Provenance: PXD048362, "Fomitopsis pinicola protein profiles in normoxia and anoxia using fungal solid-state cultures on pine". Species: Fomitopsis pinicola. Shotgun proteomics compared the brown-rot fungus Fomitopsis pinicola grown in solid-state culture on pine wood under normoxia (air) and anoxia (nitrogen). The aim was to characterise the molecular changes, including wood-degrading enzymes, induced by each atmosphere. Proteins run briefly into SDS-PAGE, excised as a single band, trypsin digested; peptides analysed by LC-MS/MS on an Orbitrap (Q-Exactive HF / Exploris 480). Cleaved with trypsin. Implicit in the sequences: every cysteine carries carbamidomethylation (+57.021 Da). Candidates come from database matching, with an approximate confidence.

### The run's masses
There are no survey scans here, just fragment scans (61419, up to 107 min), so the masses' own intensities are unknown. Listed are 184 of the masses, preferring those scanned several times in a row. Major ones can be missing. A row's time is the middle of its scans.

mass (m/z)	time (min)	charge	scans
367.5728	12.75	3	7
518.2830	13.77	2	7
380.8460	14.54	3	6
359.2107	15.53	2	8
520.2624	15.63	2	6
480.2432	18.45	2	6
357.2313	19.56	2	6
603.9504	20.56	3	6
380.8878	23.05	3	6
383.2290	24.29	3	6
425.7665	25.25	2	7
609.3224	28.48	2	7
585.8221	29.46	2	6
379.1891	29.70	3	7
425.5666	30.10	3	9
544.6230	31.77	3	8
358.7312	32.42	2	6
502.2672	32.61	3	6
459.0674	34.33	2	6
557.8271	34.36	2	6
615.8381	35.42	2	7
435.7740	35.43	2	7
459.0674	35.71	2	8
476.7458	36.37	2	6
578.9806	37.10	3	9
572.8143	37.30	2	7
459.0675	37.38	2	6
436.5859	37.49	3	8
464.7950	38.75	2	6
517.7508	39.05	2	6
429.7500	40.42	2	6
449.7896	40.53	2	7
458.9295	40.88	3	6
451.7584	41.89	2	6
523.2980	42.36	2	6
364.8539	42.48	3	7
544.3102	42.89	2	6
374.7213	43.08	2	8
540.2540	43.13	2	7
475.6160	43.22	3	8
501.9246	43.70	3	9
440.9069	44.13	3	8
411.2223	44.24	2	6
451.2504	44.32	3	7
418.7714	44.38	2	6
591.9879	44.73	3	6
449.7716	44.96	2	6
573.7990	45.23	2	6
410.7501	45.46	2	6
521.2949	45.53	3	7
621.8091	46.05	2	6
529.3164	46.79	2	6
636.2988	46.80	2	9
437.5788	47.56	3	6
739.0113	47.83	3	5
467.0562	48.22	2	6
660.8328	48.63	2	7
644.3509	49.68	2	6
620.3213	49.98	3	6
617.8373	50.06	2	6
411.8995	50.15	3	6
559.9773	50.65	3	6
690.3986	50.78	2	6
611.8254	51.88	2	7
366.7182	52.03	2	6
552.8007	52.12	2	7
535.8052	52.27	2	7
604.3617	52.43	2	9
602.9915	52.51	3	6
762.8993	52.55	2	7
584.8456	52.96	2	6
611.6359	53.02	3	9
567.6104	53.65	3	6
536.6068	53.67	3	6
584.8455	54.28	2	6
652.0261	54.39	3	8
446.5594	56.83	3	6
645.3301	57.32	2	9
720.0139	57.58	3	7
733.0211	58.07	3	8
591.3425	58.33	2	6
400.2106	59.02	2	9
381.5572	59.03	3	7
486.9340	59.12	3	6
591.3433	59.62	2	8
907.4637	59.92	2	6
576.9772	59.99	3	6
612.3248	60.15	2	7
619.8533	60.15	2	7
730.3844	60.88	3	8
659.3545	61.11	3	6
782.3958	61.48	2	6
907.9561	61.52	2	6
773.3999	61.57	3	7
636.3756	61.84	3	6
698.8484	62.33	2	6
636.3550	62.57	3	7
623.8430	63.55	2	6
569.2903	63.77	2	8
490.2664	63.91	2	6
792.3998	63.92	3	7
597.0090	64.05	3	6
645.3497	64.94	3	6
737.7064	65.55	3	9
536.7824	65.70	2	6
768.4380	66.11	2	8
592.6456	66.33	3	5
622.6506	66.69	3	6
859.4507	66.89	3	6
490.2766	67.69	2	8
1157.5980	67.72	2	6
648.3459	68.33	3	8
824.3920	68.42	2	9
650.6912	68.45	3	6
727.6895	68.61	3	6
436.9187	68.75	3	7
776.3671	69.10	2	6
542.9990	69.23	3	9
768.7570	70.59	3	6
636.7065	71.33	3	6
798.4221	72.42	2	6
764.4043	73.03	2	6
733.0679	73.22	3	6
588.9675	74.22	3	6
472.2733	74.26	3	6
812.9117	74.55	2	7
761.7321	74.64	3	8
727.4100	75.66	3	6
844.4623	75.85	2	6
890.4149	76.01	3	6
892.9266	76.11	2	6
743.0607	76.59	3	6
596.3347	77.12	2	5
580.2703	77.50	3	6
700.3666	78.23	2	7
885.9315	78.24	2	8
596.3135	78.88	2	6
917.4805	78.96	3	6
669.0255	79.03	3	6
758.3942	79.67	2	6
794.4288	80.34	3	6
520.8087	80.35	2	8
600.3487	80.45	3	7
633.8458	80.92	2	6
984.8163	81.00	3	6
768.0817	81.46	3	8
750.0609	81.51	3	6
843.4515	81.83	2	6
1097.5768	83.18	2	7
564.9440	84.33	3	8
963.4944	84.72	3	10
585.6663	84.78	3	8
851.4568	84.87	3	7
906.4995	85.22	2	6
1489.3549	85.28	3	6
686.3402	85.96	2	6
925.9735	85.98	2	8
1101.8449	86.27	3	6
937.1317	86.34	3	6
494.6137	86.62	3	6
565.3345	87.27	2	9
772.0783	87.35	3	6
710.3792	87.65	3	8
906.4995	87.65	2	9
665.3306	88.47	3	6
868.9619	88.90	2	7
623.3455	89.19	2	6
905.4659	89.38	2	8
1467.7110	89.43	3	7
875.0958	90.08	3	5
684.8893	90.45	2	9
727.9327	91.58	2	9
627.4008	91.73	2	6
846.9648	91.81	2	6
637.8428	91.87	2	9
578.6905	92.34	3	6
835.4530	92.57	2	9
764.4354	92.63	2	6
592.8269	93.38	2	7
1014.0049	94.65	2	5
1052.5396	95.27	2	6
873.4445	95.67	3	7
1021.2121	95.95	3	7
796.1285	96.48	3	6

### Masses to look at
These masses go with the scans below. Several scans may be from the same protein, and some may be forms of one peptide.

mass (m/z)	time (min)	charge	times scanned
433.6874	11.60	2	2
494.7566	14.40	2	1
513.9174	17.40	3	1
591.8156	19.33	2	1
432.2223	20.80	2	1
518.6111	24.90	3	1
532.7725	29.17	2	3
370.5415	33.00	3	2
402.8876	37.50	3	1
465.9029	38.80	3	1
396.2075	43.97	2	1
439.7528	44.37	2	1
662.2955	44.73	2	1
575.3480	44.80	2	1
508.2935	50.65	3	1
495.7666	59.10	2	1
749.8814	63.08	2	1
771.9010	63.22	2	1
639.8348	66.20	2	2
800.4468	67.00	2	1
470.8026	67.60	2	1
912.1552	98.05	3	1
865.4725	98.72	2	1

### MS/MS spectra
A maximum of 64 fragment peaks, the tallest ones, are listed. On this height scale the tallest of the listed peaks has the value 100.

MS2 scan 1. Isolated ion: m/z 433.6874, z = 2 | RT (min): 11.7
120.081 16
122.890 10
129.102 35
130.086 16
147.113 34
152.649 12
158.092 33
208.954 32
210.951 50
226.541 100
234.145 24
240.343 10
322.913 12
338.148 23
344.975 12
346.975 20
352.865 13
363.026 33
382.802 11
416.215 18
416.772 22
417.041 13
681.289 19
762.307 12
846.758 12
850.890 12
ID: NAM[+15.9949]DNASK
Probability correct: 0.90
Assignments:
120.081 16 ?
122.890 10 ?
129.102 35 y1-H2O+
130.086 16 y1-NH3+
147.113 34 y1+
152.649 12 ?
158.092 33 a2+
208.954 32 ?
210.951 50 ?
226.541 100 ?
234.145 24 y2+
240.343 10 ?
322.913 12 ?
338.148 23 ?
344.975 12 ?
346.975 20 ?
352.865 13 ?
363.026 33 ?
382.802 11 ?
416.215 18 ?
416.772 22 ?
417.041 13 ?
681.289 19 y6+
762.307 12 ?
846.758 12 ?
850.890 12 ?

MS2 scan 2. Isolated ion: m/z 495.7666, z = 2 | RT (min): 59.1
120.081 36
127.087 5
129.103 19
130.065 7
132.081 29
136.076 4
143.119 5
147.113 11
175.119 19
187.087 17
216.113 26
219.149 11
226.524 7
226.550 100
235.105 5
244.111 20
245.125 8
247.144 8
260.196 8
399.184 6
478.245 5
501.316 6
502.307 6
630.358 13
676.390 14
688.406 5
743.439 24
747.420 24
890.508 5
ID: GWADTSLLK
Probability correct: 0.99
Assignments:
120.081 36 ?
127.087 5 ?
129.103 19 y1-H2O+
130.065 7 ?
132.081 29 ?
136.076 4 ?
143.119 5 ?
147.113 11 y1+
175.119 19 ?
187.087 17 ?
216.113 26 a2+
219.149 11 ?
226.524 7 ?
226.550 100 ?
235.105 5 ?
244.111 20 b2+
245.125 8 ?
247.144 8 ?
260.196 8 y2+
399.184 6 ?
478.245 5 ?
501.316 6 ?
502.307 6 ?
630.358 13 ?
676.390 14 y6+
688.406 5 ?
743.439 24 ?
747.420 24 y7+
890.508 5 ?

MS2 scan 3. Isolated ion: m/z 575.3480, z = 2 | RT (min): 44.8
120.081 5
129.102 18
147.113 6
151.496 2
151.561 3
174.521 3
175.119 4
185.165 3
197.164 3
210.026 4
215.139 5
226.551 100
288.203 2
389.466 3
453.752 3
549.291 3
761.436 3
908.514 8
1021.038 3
ID: KLFIVISSDK
Probability correct: 0.90
Assignments:
120.081 5 F immonium
129.102 18 y1-H2O+
147.113 6 y1+
151.496 2 ?
151.561 3 ?
174.521 3 ?
175.119 4 ?
185.165 3 ?
197.164 3 ?
210.026 4 ?
215.139 5 ?
226.551 100 ?
288.203 2 ?
389.466 3 ?
453.752 3 ?
549.291 3 y5+
761.436 3 y7+
908.514 8 y8+
1021.038 3 ?

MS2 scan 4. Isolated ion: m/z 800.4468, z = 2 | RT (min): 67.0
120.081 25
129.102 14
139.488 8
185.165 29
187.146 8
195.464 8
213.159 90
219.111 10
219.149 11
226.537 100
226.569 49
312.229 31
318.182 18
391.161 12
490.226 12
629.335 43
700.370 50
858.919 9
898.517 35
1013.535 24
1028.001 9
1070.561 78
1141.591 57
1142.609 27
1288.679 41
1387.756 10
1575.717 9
ID: VLVFAGDVVAPAQSAR
Probability correct: 0.99
Assignments:
120.081 25 F immonium
129.102 14 ?
139.488 8 ?
185.165 29 a2+
187.146 8 ?
195.464 8 ?
213.159 90 b2+
219.111 10 internal FA
219.149 11 ?
226.537 100 ?
226.569 49 ?
312.229 31 b3+
318.182 18 internal VFA
391.161 12 internal FAGD
490.226 12 ?
629.335 43 y6+
700.370 50 y7+
858.919 9 ?
898.517 35 y9+
1013.535 24 y10+
1028.001 9 ?
1070.561 78 y11+
1141.591 57 y12+
1142.609 27 ?
1288.679 41 y13+
1387.756 10 y14+
1575.717 9 ?

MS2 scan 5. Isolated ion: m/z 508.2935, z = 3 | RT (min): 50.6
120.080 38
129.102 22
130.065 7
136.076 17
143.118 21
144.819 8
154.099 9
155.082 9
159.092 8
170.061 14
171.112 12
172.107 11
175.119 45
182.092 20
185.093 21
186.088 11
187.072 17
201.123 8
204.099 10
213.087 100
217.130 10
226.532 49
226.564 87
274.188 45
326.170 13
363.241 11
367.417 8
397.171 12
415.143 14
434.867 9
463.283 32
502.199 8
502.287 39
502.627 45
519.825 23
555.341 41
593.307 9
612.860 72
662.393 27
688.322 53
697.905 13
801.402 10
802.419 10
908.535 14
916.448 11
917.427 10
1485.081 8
ID: QAVDALAERPAILR
Probability correct: 0.99
Assignments:
120.080 38 ?
129.102 22 ?
130.065 7 ?
136.076 17 ?
143.118 21 ?
144.819 8 ?
154.099 9 ?
155.082 9 ?
159.092 8 ?
170.061 14 ?
171.112 12 ?
172.107 11 a2+
175.119 45 y1+
182.092 20 b2-H2O+
185.093 21 ?
186.088 11 ?
187.072 17 ?
201.123 8 ?
204.099 10 ?
213.087 100 ?
217.130 10 ?
226.532 49 ?
226.564 87 ?
274.188 45 ?
326.170 13 ?
363.241 11 y6++
367.417 8 ?
397.171 12 b4-NH3+
415.143 14 ?
434.867 9 ?
463.283 32 y8++
502.199 8 ?
502.287 39 precursor-H2O+++
502.627 45 precursor-NH3+++
519.825 23 y9++
555.341 41 y10++
593.307 9 ?
612.860 72 y11++
662.393 27 y12++
688.322 53 ?
697.905 13 y13++
801.402 10 ?
802.419 10 ?
908.535 14 y8-NH3+
916.448 11 ?
917.427 10 ?
1485.081 8 ?

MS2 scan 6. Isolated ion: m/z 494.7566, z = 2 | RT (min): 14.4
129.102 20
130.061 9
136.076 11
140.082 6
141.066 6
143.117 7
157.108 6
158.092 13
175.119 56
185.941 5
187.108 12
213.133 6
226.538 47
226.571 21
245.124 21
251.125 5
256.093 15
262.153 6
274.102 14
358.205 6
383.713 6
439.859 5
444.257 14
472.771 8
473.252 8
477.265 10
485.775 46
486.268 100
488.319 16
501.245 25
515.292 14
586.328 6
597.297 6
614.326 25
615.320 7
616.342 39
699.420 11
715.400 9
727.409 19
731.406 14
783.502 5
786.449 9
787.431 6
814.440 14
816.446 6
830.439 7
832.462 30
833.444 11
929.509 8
ID: ASDVTAPTAR
Probability correct: 0.99
Assignments:
129.102 20 ?
130.061 9 ?
136.076 11 ?
140.082 6 ?
141.066 6 b2-H2O+
143.117 7 ?
157.108 6 y1-H2O+
158.092 13 y1-NH3+
175.119 56 y1+
185.941 5 ?
187.108 12 ?
213.133 6 ?
226.538 47 ?
226.571 21 ?
245.124 21 ?
251.125 5 ?
256.093 15 b3-H2O+
262.153 6 ?
274.102 14 b3+
358.205 6 y7++
383.713 6 ?
439.859 5 ?
444.257 14 y4+
472.771 8 ?
473.252 8 ?
477.265 10 ?
485.775 46 ?
486.268 100 ?
488.319 16 ?
501.245 25 ?
515.292 14 y5+
586.328 6 ?
597.297 6 ?
614.326 25 ?
615.320 7 ?
616.342 39 y6+
699.420 11 ?
715.400 9 y7+
727.409 19 ?
731.406 14 ?
783.502 5 ?
786.449 9 ?
787.431 6 ?
814.440 14 ?
816.446 6 ?
830.439 7 y8+
832.462 30 ?
833.444 11 ?
929.509 8 ?

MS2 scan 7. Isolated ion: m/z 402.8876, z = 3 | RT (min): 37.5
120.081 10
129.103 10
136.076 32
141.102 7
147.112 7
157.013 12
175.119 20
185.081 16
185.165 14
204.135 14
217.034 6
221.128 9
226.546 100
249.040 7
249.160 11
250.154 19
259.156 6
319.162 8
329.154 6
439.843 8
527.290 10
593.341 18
ID: GDRVVLTFDGK
Probability correct: 0.90
Assignments:
120.081 10 F immonium
129.103 10 y1-H2O+
136.076 32 ?
141.102 7 ?
147.112 7 y1+
157.013 12 ?
175.119 20 ?
185.081 16 ?
185.165 14 ?
204.135 14 y2+
217.034 6 ?
221.128 9 ?
226.546 100 ?
249.040 7 ?
249.160 11 ?
250.154 19 ?
259.156 6 ?
319.162 8 y3+
329.154 6 b3+
439.843 8 ?
527.290 10 b5+
593.341 18 ?

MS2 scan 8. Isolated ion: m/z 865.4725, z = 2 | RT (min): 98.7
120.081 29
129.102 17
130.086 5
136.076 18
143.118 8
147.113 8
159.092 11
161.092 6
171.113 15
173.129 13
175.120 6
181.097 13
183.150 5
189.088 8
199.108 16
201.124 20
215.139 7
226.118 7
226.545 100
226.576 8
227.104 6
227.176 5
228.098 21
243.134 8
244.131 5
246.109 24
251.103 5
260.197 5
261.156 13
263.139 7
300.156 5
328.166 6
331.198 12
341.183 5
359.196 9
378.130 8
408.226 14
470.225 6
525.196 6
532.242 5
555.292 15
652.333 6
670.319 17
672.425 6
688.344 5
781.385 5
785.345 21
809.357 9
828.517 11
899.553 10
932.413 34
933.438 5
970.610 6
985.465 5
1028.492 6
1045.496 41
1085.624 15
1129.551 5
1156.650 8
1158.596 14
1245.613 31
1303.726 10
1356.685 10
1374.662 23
ID: DIPTFADAAGVADLIIK
Probability correct: 0.99
Assignments:
120.081 29 F immonium
129.102 17 y1-H2O+
130.086 5 y1-NH3+
136.076 18 ?
143.118 8 ?
147.113 8 y1+
159.092 11 ?
161.092 6 ?
171.113 15 ?
173.129 13 ?
175.120 6 ?
181.097 13 ?
183.150 5 ?
189.088 8 ?
199.108 16 ?
201.124 20 a2+
215.139 7 ?
226.118 7 ?
226.545 100 ?
226.576 8 ?
227.104 6 ?
227.176 5 ?
228.098 21 ?
243.134 8 ?
244.131 5 ?
246.109 24 ?
251.103 5 ?
260.197 5 y2+
261.156 13 ?
263.139 7 ?
300.156 5 ?
328.166 6 ?
331.198 12 ?
341.183 5 ?
359.196 9 ?
378.130 8 ?
408.226 14 ?
470.225 6 ?
525.196 6 ?
532.242 5 ?
555.292 15 ?
652.333 6 ?
670.319 17 ?
672.425 6 y6+
688.344 5 ?
781.385 5 ?
785.345 21 ?
809.357 9 ?
828.517 11 y8+
899.553 10 y9+
932.413 34 ?
933.438 5 ?
970.610 6 y10+
985.465 5 ?
1028.492 6 ?
1045.496 41 ?
1085.624 15 y11+
1129.551 5 b12+
1156.650 8 y12+
1158.596 14 ?
1245.613 31 ?
1303.726 10 y13+
1356.685 10 ?
1374.662 23 ?

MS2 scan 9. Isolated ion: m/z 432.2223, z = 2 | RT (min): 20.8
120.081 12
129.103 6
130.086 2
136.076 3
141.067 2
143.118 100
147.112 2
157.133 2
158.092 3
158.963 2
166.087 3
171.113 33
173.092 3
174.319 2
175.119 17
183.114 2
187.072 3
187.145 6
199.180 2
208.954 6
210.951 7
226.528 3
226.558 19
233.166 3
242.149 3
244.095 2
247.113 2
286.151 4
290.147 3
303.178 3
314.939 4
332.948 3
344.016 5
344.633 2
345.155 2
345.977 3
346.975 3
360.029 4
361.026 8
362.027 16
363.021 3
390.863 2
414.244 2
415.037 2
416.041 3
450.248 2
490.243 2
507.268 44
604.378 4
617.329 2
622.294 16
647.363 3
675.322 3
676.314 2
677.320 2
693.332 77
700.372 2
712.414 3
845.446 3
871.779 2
ID: AVADGFQR
Probability correct: 0.95
Assignments:
120.081 12 F immonium
129.103 6 ?
130.086 2 ?
136.076 3 ?
141.067 2 ?
143.118 100 a2+
147.112 2 ?
157.133 2 ?
158.092 3 y1-NH3+
158.963 2 ?
166.087 3 ?
171.113 33 b2+
173.092 3 ?
174.319 2 ?
175.119 17 y1+
183.114 2 ?
187.072 3 internal AD
187.145 6 ?
199.180 2 ?
208.954 6 ?
210.951 7 ?
226.528 3 ?
226.558 19 ?
233.166 3 ?
242.149 3 b3+
244.095 2 internal ADG
247.113 2 ?
286.151 4 y2-NH3+
290.147 3 ?
303.178 3 y2+
314.939 4 ?
332.948 3 ?
344.016 5 ?
344.633 2 ?
345.155 2 ?
345.977 3 ?
346.975 3 ?
360.029 4 ?
361.026 8 ?
362.027 16 ?
363.021 3 ?
390.863 2 ?
414.244 2 ?
415.037 2 ?
416.041 3 ?
450.248 2 y3+
490.243 2 y4-NH3+
507.268 44 y4+
604.378 4 ?
617.329 2 ?
622.294 16 y5+
647.363 3 ?
675.322 3 y6-H2O+
676.314 2 ?
677.320 2 ?
693.332 77 y6+
700.372 2 ?
712.414 3 ?
845.446 3 ?
871.779 2 ?

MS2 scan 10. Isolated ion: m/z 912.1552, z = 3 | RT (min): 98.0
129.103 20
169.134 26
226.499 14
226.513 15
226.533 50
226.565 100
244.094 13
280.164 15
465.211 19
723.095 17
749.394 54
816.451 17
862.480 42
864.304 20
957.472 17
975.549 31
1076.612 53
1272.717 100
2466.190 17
ID: unknown

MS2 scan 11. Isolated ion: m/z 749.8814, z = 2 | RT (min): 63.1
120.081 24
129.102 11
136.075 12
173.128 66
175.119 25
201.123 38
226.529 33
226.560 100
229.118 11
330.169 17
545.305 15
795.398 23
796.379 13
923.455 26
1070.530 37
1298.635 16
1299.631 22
ID: TVEVFQSYGLAER
Probability correct: 0.99
Assignments:
120.081 24 F immonium
129.102 11 ?
136.075 12 Y immonium
173.128 66 a2+
175.119 25 y1+
201.123 38 b2+
226.529 33 ?
226.560 100 ?
229.118 11 internal VE
330.169 17 b3+
545.305 15 y5+
795.398 23 y7+
796.379 13 ?
923.455 26 y8+
1070.530 37 y9+
1298.635 16 y11+
1299.631 22 y11+ 13C

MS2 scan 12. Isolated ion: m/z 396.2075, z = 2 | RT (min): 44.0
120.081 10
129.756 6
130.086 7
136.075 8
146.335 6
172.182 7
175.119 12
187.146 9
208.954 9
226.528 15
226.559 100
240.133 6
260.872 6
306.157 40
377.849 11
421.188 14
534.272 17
ID: GSLLDMR
Probability correct: 0.90
Assignments:
120.081 10 ?
129.756 6 ?
130.086 7 ?
136.075 8 ?
146.335 6 ?
172.182 7 ?
175.119 12 y1+
187.146 9 ?
208.954 9 ?
226.528 15 ?
226.559 100 ?
240.133 6 b3-H2O+
260.872 6 ?
306.157 40 y2+
377.849 11 ?
421.188 14 y3+
534.272 17 y4+

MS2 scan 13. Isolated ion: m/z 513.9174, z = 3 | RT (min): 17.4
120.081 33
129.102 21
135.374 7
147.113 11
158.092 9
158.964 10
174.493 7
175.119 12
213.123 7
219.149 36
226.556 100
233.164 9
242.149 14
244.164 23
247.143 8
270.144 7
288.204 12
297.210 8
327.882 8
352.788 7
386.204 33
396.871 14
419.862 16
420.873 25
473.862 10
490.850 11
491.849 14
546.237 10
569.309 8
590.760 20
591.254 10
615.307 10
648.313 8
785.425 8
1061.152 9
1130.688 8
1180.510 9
ID: VFIAGDACHTHSPK
Probability correct: 0.90
Assignments:
120.081 33 F immonium
129.102 21 y1-H2O+
135.374 7 ?
147.113 11 y1+
158.092 9 ?
158.964 10 ?
174.493 7 ?
175.119 12 ?
213.123 7 ?
219.149 36 a2+
226.556 100 ?
233.164 9 ?
242.149 14 internal IAG
244.164 23 y2+
247.143 8 b2+
270.144 7 ?
288.204 12 ?
297.210 8 ?
327.882 8 ?
352.788 7 ?
386.204 33 ?
396.871 14 ?
419.862 16 ?
420.873 25 ?
473.862 10 ?
490.850 11 ?
491.849 14 ?
546.237 10 y10-H2O++
569.309 8 y5+
590.760 20 y11++
591.254 10 ?
615.307 10 ?
648.313 8 ?
785.425 8 ?
1061.152 9 ?
1130.688 8 ?
1180.510 9 y11+

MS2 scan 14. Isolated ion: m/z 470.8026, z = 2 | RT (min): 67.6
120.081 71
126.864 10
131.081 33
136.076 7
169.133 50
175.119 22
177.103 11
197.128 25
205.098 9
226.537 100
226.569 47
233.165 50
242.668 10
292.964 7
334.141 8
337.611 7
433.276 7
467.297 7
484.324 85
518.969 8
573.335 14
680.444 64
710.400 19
ID: FLPVPVIR
Probability correct: 0.55
Assignments:
120.081 71 F immonium
126.864 10 ?
131.081 33 ?
136.076 7 ?
169.133 50 internal PV-CO
175.119 22 y1+
177.103 11 ?
197.128 25 internal PV
205.098 9 ?
226.537 100 ?
226.569 47 ?
233.165 50 a2+
242.668 10 y4++
292.964 7 ?
334.141 8 ?
337.611 7 ?
433.276 7 ?
467.297 7 y4-NH3+
484.324 85 y4+
518.969 8 ?
573.335 14 ?
680.444 64 y6+
710.400 19 ?

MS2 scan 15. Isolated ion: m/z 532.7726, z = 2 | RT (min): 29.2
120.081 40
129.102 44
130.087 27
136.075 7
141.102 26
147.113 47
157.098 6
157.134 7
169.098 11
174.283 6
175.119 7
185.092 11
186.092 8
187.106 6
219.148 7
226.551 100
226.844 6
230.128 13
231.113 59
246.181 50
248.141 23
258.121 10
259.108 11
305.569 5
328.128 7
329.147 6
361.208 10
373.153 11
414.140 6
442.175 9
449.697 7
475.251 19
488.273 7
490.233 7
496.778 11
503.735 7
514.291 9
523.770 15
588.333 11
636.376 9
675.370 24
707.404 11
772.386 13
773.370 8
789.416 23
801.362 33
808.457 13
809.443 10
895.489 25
ID: QFNSLNDVK
Probability correct: 0.99
Assignments:
120.081 40 F immonium
129.102 44 y1-H2O+
130.087 27 y1-NH3+
136.075 7 ?
141.102 26 ?
147.113 47 y1+
157.098 6 ?
157.134 7 ?
169.098 11 ?
174.283 6 ?
175.119 7 ?
185.092 11 ?
186.092 8 ?
187.106 6 ?
219.148 7 ?
226.551 100 ?
226.844 6 ?
230.128 13 ?
231.113 59 ?
246.181 50 y2+
248.141 23 a2+
258.121 10 b2-H2O+
259.108 11 b2-NH3+
305.569 5 ?
328.128 7 ?
329.147 6 internal NDV
361.208 10 y3+
373.153 11 b3-NH3+
414.140 6 ?
442.175 9 ?
449.697 7 ?
475.251 19 y4+
488.273 7 ?
490.233 7 ?
496.778 11 ?
503.735 7 ?
514.291 9 ?
523.770 15 precursor-H2O++
588.333 11 y5+
636.376 9 ?
675.370 24 y6+
707.404 11 ?
772.386 13 y7-NH3+
773.370 8 ?
789.416 23 y7+
801.362 33 ?
808.457 13 ?
809.443 10 ?
895.489 25 ?

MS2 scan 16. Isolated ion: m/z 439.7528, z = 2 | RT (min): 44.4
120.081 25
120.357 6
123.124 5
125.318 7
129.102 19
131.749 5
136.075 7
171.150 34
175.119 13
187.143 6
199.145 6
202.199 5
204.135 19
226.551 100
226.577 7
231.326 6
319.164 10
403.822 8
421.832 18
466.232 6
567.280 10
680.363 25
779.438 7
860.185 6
Against scan 7, the neutral mass is about 328.15 Da lighter. The peaks in common include scan 7's y2+ and y3+. Shifted by that mass: that scan's b5+ to 199.145 (b2+ here).
ID: VVLTFDGK
Probability correct: 0.99
Assignments:
120.081 25 F immonium
120.357 6 ?
123.124 5 ?
125.318 7 ?
129.102 19 y1-H2O+
131.749 5 ?
136.075 7 ?
171.150 34 a2+
175.119 13 ?
187.143 6 ?
199.145 6 b2+
202.199 5 ?
204.135 19 y2+
226.551 100 ?
226.577 7 ?
231.326 6 ?
319.164 10 y3+
403.822 8 ?
421.832 18 ?
466.232 6 y4+
567.280 10 y5+
680.363 25 y6+
779.438 7 y7+
860.185 6 ?

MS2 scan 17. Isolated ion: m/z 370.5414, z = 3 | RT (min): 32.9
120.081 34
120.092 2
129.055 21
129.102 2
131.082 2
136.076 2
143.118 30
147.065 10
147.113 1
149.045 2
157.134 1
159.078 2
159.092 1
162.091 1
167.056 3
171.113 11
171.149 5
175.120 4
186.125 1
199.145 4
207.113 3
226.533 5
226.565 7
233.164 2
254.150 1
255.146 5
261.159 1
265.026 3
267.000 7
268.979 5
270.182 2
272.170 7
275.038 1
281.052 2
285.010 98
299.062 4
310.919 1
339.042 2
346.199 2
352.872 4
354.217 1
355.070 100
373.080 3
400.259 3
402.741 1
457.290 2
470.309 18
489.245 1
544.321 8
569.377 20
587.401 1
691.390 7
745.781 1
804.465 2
ID: FSALFSGKPR
Probability correct: 0.99
Assignments:
120.081 34 F immonium
120.092 2 ?
129.055 21 ?
129.102 2 ?
131.082 2 ?
136.076 2 ?
143.118 30 ?
147.065 10 ?
147.113 1 ?
149.045 2 ?
157.134 1 ?
159.078 2 ?
159.092 1 ?
162.091 1 ?
167.056 3 ?
171.113 11 ?
171.149 5 ?
175.120 4 y1+
186.125 1 ?
199.145 4 ?
207.113 3 a2+
226.533 5 ?
226.565 7 ?
233.164 2 ?
254.150 1 ?
255.146 5 y2-NH3+
261.159 1 ?
265.026 3 ?
267.000 7 ?
268.979 5 ?
270.182 2 ?
272.170 7 y2+
275.038 1 ?
281.052 2 ?
285.010 98 ?
299.062 4 ?
310.919 1 ?
339.042 2 ?
346.199 2 y6++
352.872 4 ?
354.217 1 ?
355.070 100 ?
373.080 3 ?
400.259 3 ?
402.741 1 y7++
457.290 2 y4+
470.309 18 ?
489.245 1 ?
544.321 8 y5+
569.377 20 ?
587.401 1 ?
691.390 7 y6+
745.781 1 ?
804.465 2 ?

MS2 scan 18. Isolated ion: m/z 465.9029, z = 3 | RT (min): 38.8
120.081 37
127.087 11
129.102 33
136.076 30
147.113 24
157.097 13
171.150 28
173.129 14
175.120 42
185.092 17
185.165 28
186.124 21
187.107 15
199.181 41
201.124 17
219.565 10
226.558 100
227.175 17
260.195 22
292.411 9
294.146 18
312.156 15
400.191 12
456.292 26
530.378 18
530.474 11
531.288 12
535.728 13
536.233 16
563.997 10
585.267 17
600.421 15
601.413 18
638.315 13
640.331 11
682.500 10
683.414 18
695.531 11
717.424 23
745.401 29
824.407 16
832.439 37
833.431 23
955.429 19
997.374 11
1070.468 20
ID: LLVDDQDMYKR
Probability correct: 0.90
Assignments:
120.081 37 ?
127.087 11 ?
129.102 33 ?
136.076 30 Y immonium
147.113 24 ?
157.097 13 ?
171.150 28 ?
173.129 14 ?
175.120 42 y1+
185.092 17 ?
185.165 28 ?
186.124 21 ?
187.107 15 ?
199.181 41 a2+
201.124 17 ?
219.565 10 ?
226.558 100 ?
227.175 17 b2+
260.195 22 ?
292.411 9 ?
294.146 18 ?
312.156 15 ?
400.191 12 ?
456.292 26 ?
530.378 18 ?
530.474 11 ?
531.288 12 ?
535.728 13 y8++
536.233 16 y8++ 13C
563.997 10 ?
585.267 17 y9++
600.421 15 ?
601.413 18 ?
638.315 13 ?
640.331 11 ?
682.500 10 ?
683.414 18 ?
695.531 11 ?
717.424 23 ?
745.401 29 ?
824.407 16 ?
832.439 37 ?
833.431 23 ?
955.429 19 y7+
997.374 11 ?
1070.468 20 y8+

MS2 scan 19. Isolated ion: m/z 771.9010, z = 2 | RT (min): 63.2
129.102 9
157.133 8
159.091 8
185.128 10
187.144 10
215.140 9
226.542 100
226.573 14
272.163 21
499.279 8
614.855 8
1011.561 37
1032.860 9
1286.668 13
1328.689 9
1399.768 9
ID: TLGMEPLVEVNNAR
Probability correct: 0.60
Assignments:
129.102 9 ?
157.133 8 ?
159.091 8 ?
185.128 10 ?
187.144 10 a2+
215.140 9 b2+
226.542 100 ?
226.573 14 ?
272.163 21 b3+
499.279 8 ?
614.855 8 ?
1011.561 37 y9+
1032.860 9 ?
1286.668 13 ?
1328.689 9 ?
1399.768 9 ?

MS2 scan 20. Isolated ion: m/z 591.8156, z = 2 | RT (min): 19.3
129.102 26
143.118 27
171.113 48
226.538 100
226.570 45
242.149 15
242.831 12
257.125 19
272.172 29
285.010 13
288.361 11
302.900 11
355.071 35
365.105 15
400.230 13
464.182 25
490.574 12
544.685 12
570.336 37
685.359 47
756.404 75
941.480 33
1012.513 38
ID: VAAGQADGIQPR
Probability correct: 0.99
Assignments:
129.102 26 ?
143.118 27 a2+
171.113 48 b2+
226.538 100 ?
226.570 45 ?
242.149 15 b3+
242.831 12 ?
257.125 19 internal AGQ
272.172 29 y2+
285.010 13 ?
288.361 11 ?
302.900 11 ?
355.071 35 ?
365.105 15 ?
400.230 13 y3+
464.182 25 ?
490.574 12 ?
544.685 12 ?
570.336 37 y5+
685.359 47 y6+
756.404 75 y7+
941.480 33 y9+
1012.513 38 y10+

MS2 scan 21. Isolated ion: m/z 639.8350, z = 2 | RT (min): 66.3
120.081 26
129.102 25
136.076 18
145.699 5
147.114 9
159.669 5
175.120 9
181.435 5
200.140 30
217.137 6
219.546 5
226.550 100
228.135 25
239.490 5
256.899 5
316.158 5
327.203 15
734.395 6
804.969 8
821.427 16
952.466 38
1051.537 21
ID: NLVMSFNQIGR
Probability correct: 0.99
Assignments:
120.081 26 F immonium
129.102 25 ?
136.076 18 ?
145.699 5 ?
147.114 9 ?
159.669 5 ?
175.120 9 y1+
181.435 5 ?
200.140 30 a2+
217.137 6 ?
219.546 5 ?
226.550 100 ?
228.135 25 b2+
239.490 5 ?
256.899 5 ?
316.158 5 ?
327.203 15 b3+
734.395 6 y6+
804.969 8 ?
821.427 16 y7+
952.466 38 y8+
1051.537 21 y9+

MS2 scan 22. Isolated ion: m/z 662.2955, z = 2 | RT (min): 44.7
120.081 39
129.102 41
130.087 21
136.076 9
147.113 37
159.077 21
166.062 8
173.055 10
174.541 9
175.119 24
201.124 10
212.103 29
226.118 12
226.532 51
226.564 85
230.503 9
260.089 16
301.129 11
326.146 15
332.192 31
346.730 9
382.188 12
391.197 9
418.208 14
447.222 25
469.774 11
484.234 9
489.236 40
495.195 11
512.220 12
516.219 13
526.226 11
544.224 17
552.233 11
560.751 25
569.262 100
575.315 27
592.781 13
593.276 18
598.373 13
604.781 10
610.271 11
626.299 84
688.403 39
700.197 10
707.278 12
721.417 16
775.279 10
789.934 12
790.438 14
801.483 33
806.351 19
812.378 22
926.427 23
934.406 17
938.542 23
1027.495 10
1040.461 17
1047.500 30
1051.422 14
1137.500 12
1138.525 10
ID: unassigned
Several fragments fit a peptide of similar m/z: DGSFHYVQIHLIKDGGAK/3 at m/z 662.35, with y1+ 147.113, b2+ 173.055, b3+ 260.089, y4+ 332.192, y5+ 447.222, y6+ 575.315, y7+ 688.403, b6+ 707.278, y8+ 801.483, b7+ 806.351, b8+ 934.406, y9+ 938.542

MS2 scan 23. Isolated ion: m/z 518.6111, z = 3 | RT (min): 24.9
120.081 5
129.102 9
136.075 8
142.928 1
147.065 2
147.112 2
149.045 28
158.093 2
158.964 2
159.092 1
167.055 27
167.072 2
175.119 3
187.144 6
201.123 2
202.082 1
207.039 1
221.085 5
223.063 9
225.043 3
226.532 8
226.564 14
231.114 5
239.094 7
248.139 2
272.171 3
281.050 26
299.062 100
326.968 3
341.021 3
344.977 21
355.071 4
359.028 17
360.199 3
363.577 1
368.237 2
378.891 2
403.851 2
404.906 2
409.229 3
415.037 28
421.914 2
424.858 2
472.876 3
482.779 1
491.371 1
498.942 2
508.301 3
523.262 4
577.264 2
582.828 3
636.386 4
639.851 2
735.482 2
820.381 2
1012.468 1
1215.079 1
ID: QFNSLNDVKVHPR
Probability correct: 0.90
Assignments:
120.081 5 F immonium
129.102 9 ?
136.075 8 ?
142.928 1 ?
147.065 2 ?
147.112 2 ?
149.045 28 ?
158.093 2 y1-NH3+
158.964 2 ?
159.092 1 ?
167.055 27 ?
167.072 2 ?
175.119 3 y1+
187.144 6 ?
201.123 2 ?
202.082 1 ?
207.039 1 ?
221.085 5 ?
223.063 9 ?
225.043 3 ?
226.532 8 ?
226.564 14 ?
231.114 5 ?
239.094 7 ?
248.139 2 a2+
272.171 3 y2+
281.050 26 ?
299.062 100 ?
326.968 3 ?
341.021 3 ?
344.977 21 ?
355.071 4 ?
359.028 17 ?
360.199 3 ?
363.577 1 ?
368.237 2 y6++
378.891 2 ?
403.851 2 ?
404.906 2 ?
409.229 3 y3+
415.037 28 ?
421.914 2 ?
424.858 2 ?
472.876 3 ?
482.779 1 y8++
491.371 1 ?
498.942 2 ?
508.301 3 y4+
523.262 4 ?
577.264 2 ?
582.828 3 y10++
636.386 4 y5+
639.851 2 y11++
735.482 2 ?
820.381 2 ?
1012.468 1 ?
1215.079 1 ?

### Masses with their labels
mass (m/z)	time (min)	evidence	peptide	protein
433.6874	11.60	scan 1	NAM[+15.9949]DNASK	ATP synthase subunit gamma, mitochondrial (S8FYH9)
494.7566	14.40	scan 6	ASDVTAPTAR	FAD-binding domain-containing protein (S8ED85)
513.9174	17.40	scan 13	VFIAGDACHTHSPK	FAD-binding domain-containing protein (S8ED85)
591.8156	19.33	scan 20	VAAGQADGIQPR	FAD-binding domain-containing protein (S8ED85)
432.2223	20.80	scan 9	AVADGFQR	SMP-30/Gluconolactonase/LRE-like region domain-containing protein (S8DNY4)
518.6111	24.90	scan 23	QFNSLNDVKVHPR	SMP-30/Gluconolactonase/LRE-like region domain-containing protein (S8DNY4)
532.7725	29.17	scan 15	QFNSLNDVK	SMP-30/Gluconolactonase/LRE-like region domain-containing protein (S8DNY4)
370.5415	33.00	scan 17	FSALFSGKPR	FAD-binding domain-containing protein (S8ED85)
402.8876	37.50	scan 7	GDRVVLTFDGK	cyn1
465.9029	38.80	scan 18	LLVDDQDMYKR	FAD-binding domain-containing protein (S8ED85)
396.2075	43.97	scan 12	GSLLDMR	Multifunctional tryptophan biosynthesis protein (S8E5T4)
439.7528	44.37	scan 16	VVLTFDGK	cyn1
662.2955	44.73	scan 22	unknown	-
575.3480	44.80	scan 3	KLFIVISSDK	ATP synthase subunit gamma, mitochondrial (S8FYH9)
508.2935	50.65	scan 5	QAVDALAERPAILR	Multifunctional tryptophan biosynthesis protein (S8E5T4)
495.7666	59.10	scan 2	GWADTSLLK	FAD-binding domain-containing protein (S8ED85)
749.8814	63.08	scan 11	TVEVFQSYGLAER	FAD-binding domain-containing protein (S8ED85)
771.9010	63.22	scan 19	TLGMEPLVEVNNAR (uncertain)	Multifunctional tryptophan biosynthesis protein (S8E5T4), if the peptide is right
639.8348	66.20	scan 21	NLVMSFNQIGR	ATP synthase subunit gamma, mitochondrial (S8FYH9)
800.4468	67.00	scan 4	VLVFAGDVVAPAQSAR	FAD-binding domain-containing protein (S8ED85)
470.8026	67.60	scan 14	FLPVPVIR (uncertain)	Multifunctional tryptophan biosynthesis protein (S8E5T4), if the peptide is right
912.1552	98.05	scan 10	unknown	-
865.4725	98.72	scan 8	DIPTFADAAGVADLIIK	ATP synthase subunit gamma, mitochondrial (S8FYH9)

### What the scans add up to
- Scans 1, 3, 8 and 21: 4 peptides of ATP synthase subunit gamma, mitochondrial (FOMPIDRAFT_1022554, S8FYH9, Fomitopsis schrenkii). These scans cover residues 90-99, 148-175 and 254-261 of its 296 residues.
- Scans 2, 4, 6, 11, 13, 17, 18 and 20: 8 peptides of FAD-binding domain-containing protein (FOMPIDRAFT_1159493, S8ED85, Fomitopsis schrenkii). These scans cover residues 46-70, 98-107, 317-330, 355-363, 383-392, 474-489 and 547-557 of its 605 residues.
- Scans 5 and 12: 2 peptides of Multifunctional tryptophan biosynthesis protein (FOMPIDRAFT_157524, S8E5T4, Fomitopsis schrenkii). These scans cover residues 363-369 and 373-386 of its 848 residues. Scans 14 and 19 may belong here too.
- Scans 7 and 16: 2 peptides of Cyanate hydratase (cyn1, S8EN16, Fomitopsis schrenkii). These scans cover residues 146-156 of its 163 residues.
- Scans 9, 15 and 23: 3 peptides of SMP-30/Gluconolactonase/LRE-like region domain-containing protein (FOMPIDRAFT_1133117, S8DNY4, Fomitopsis schrenkii). These scans cover residues 221-233 and 272-279 of its 412 residues.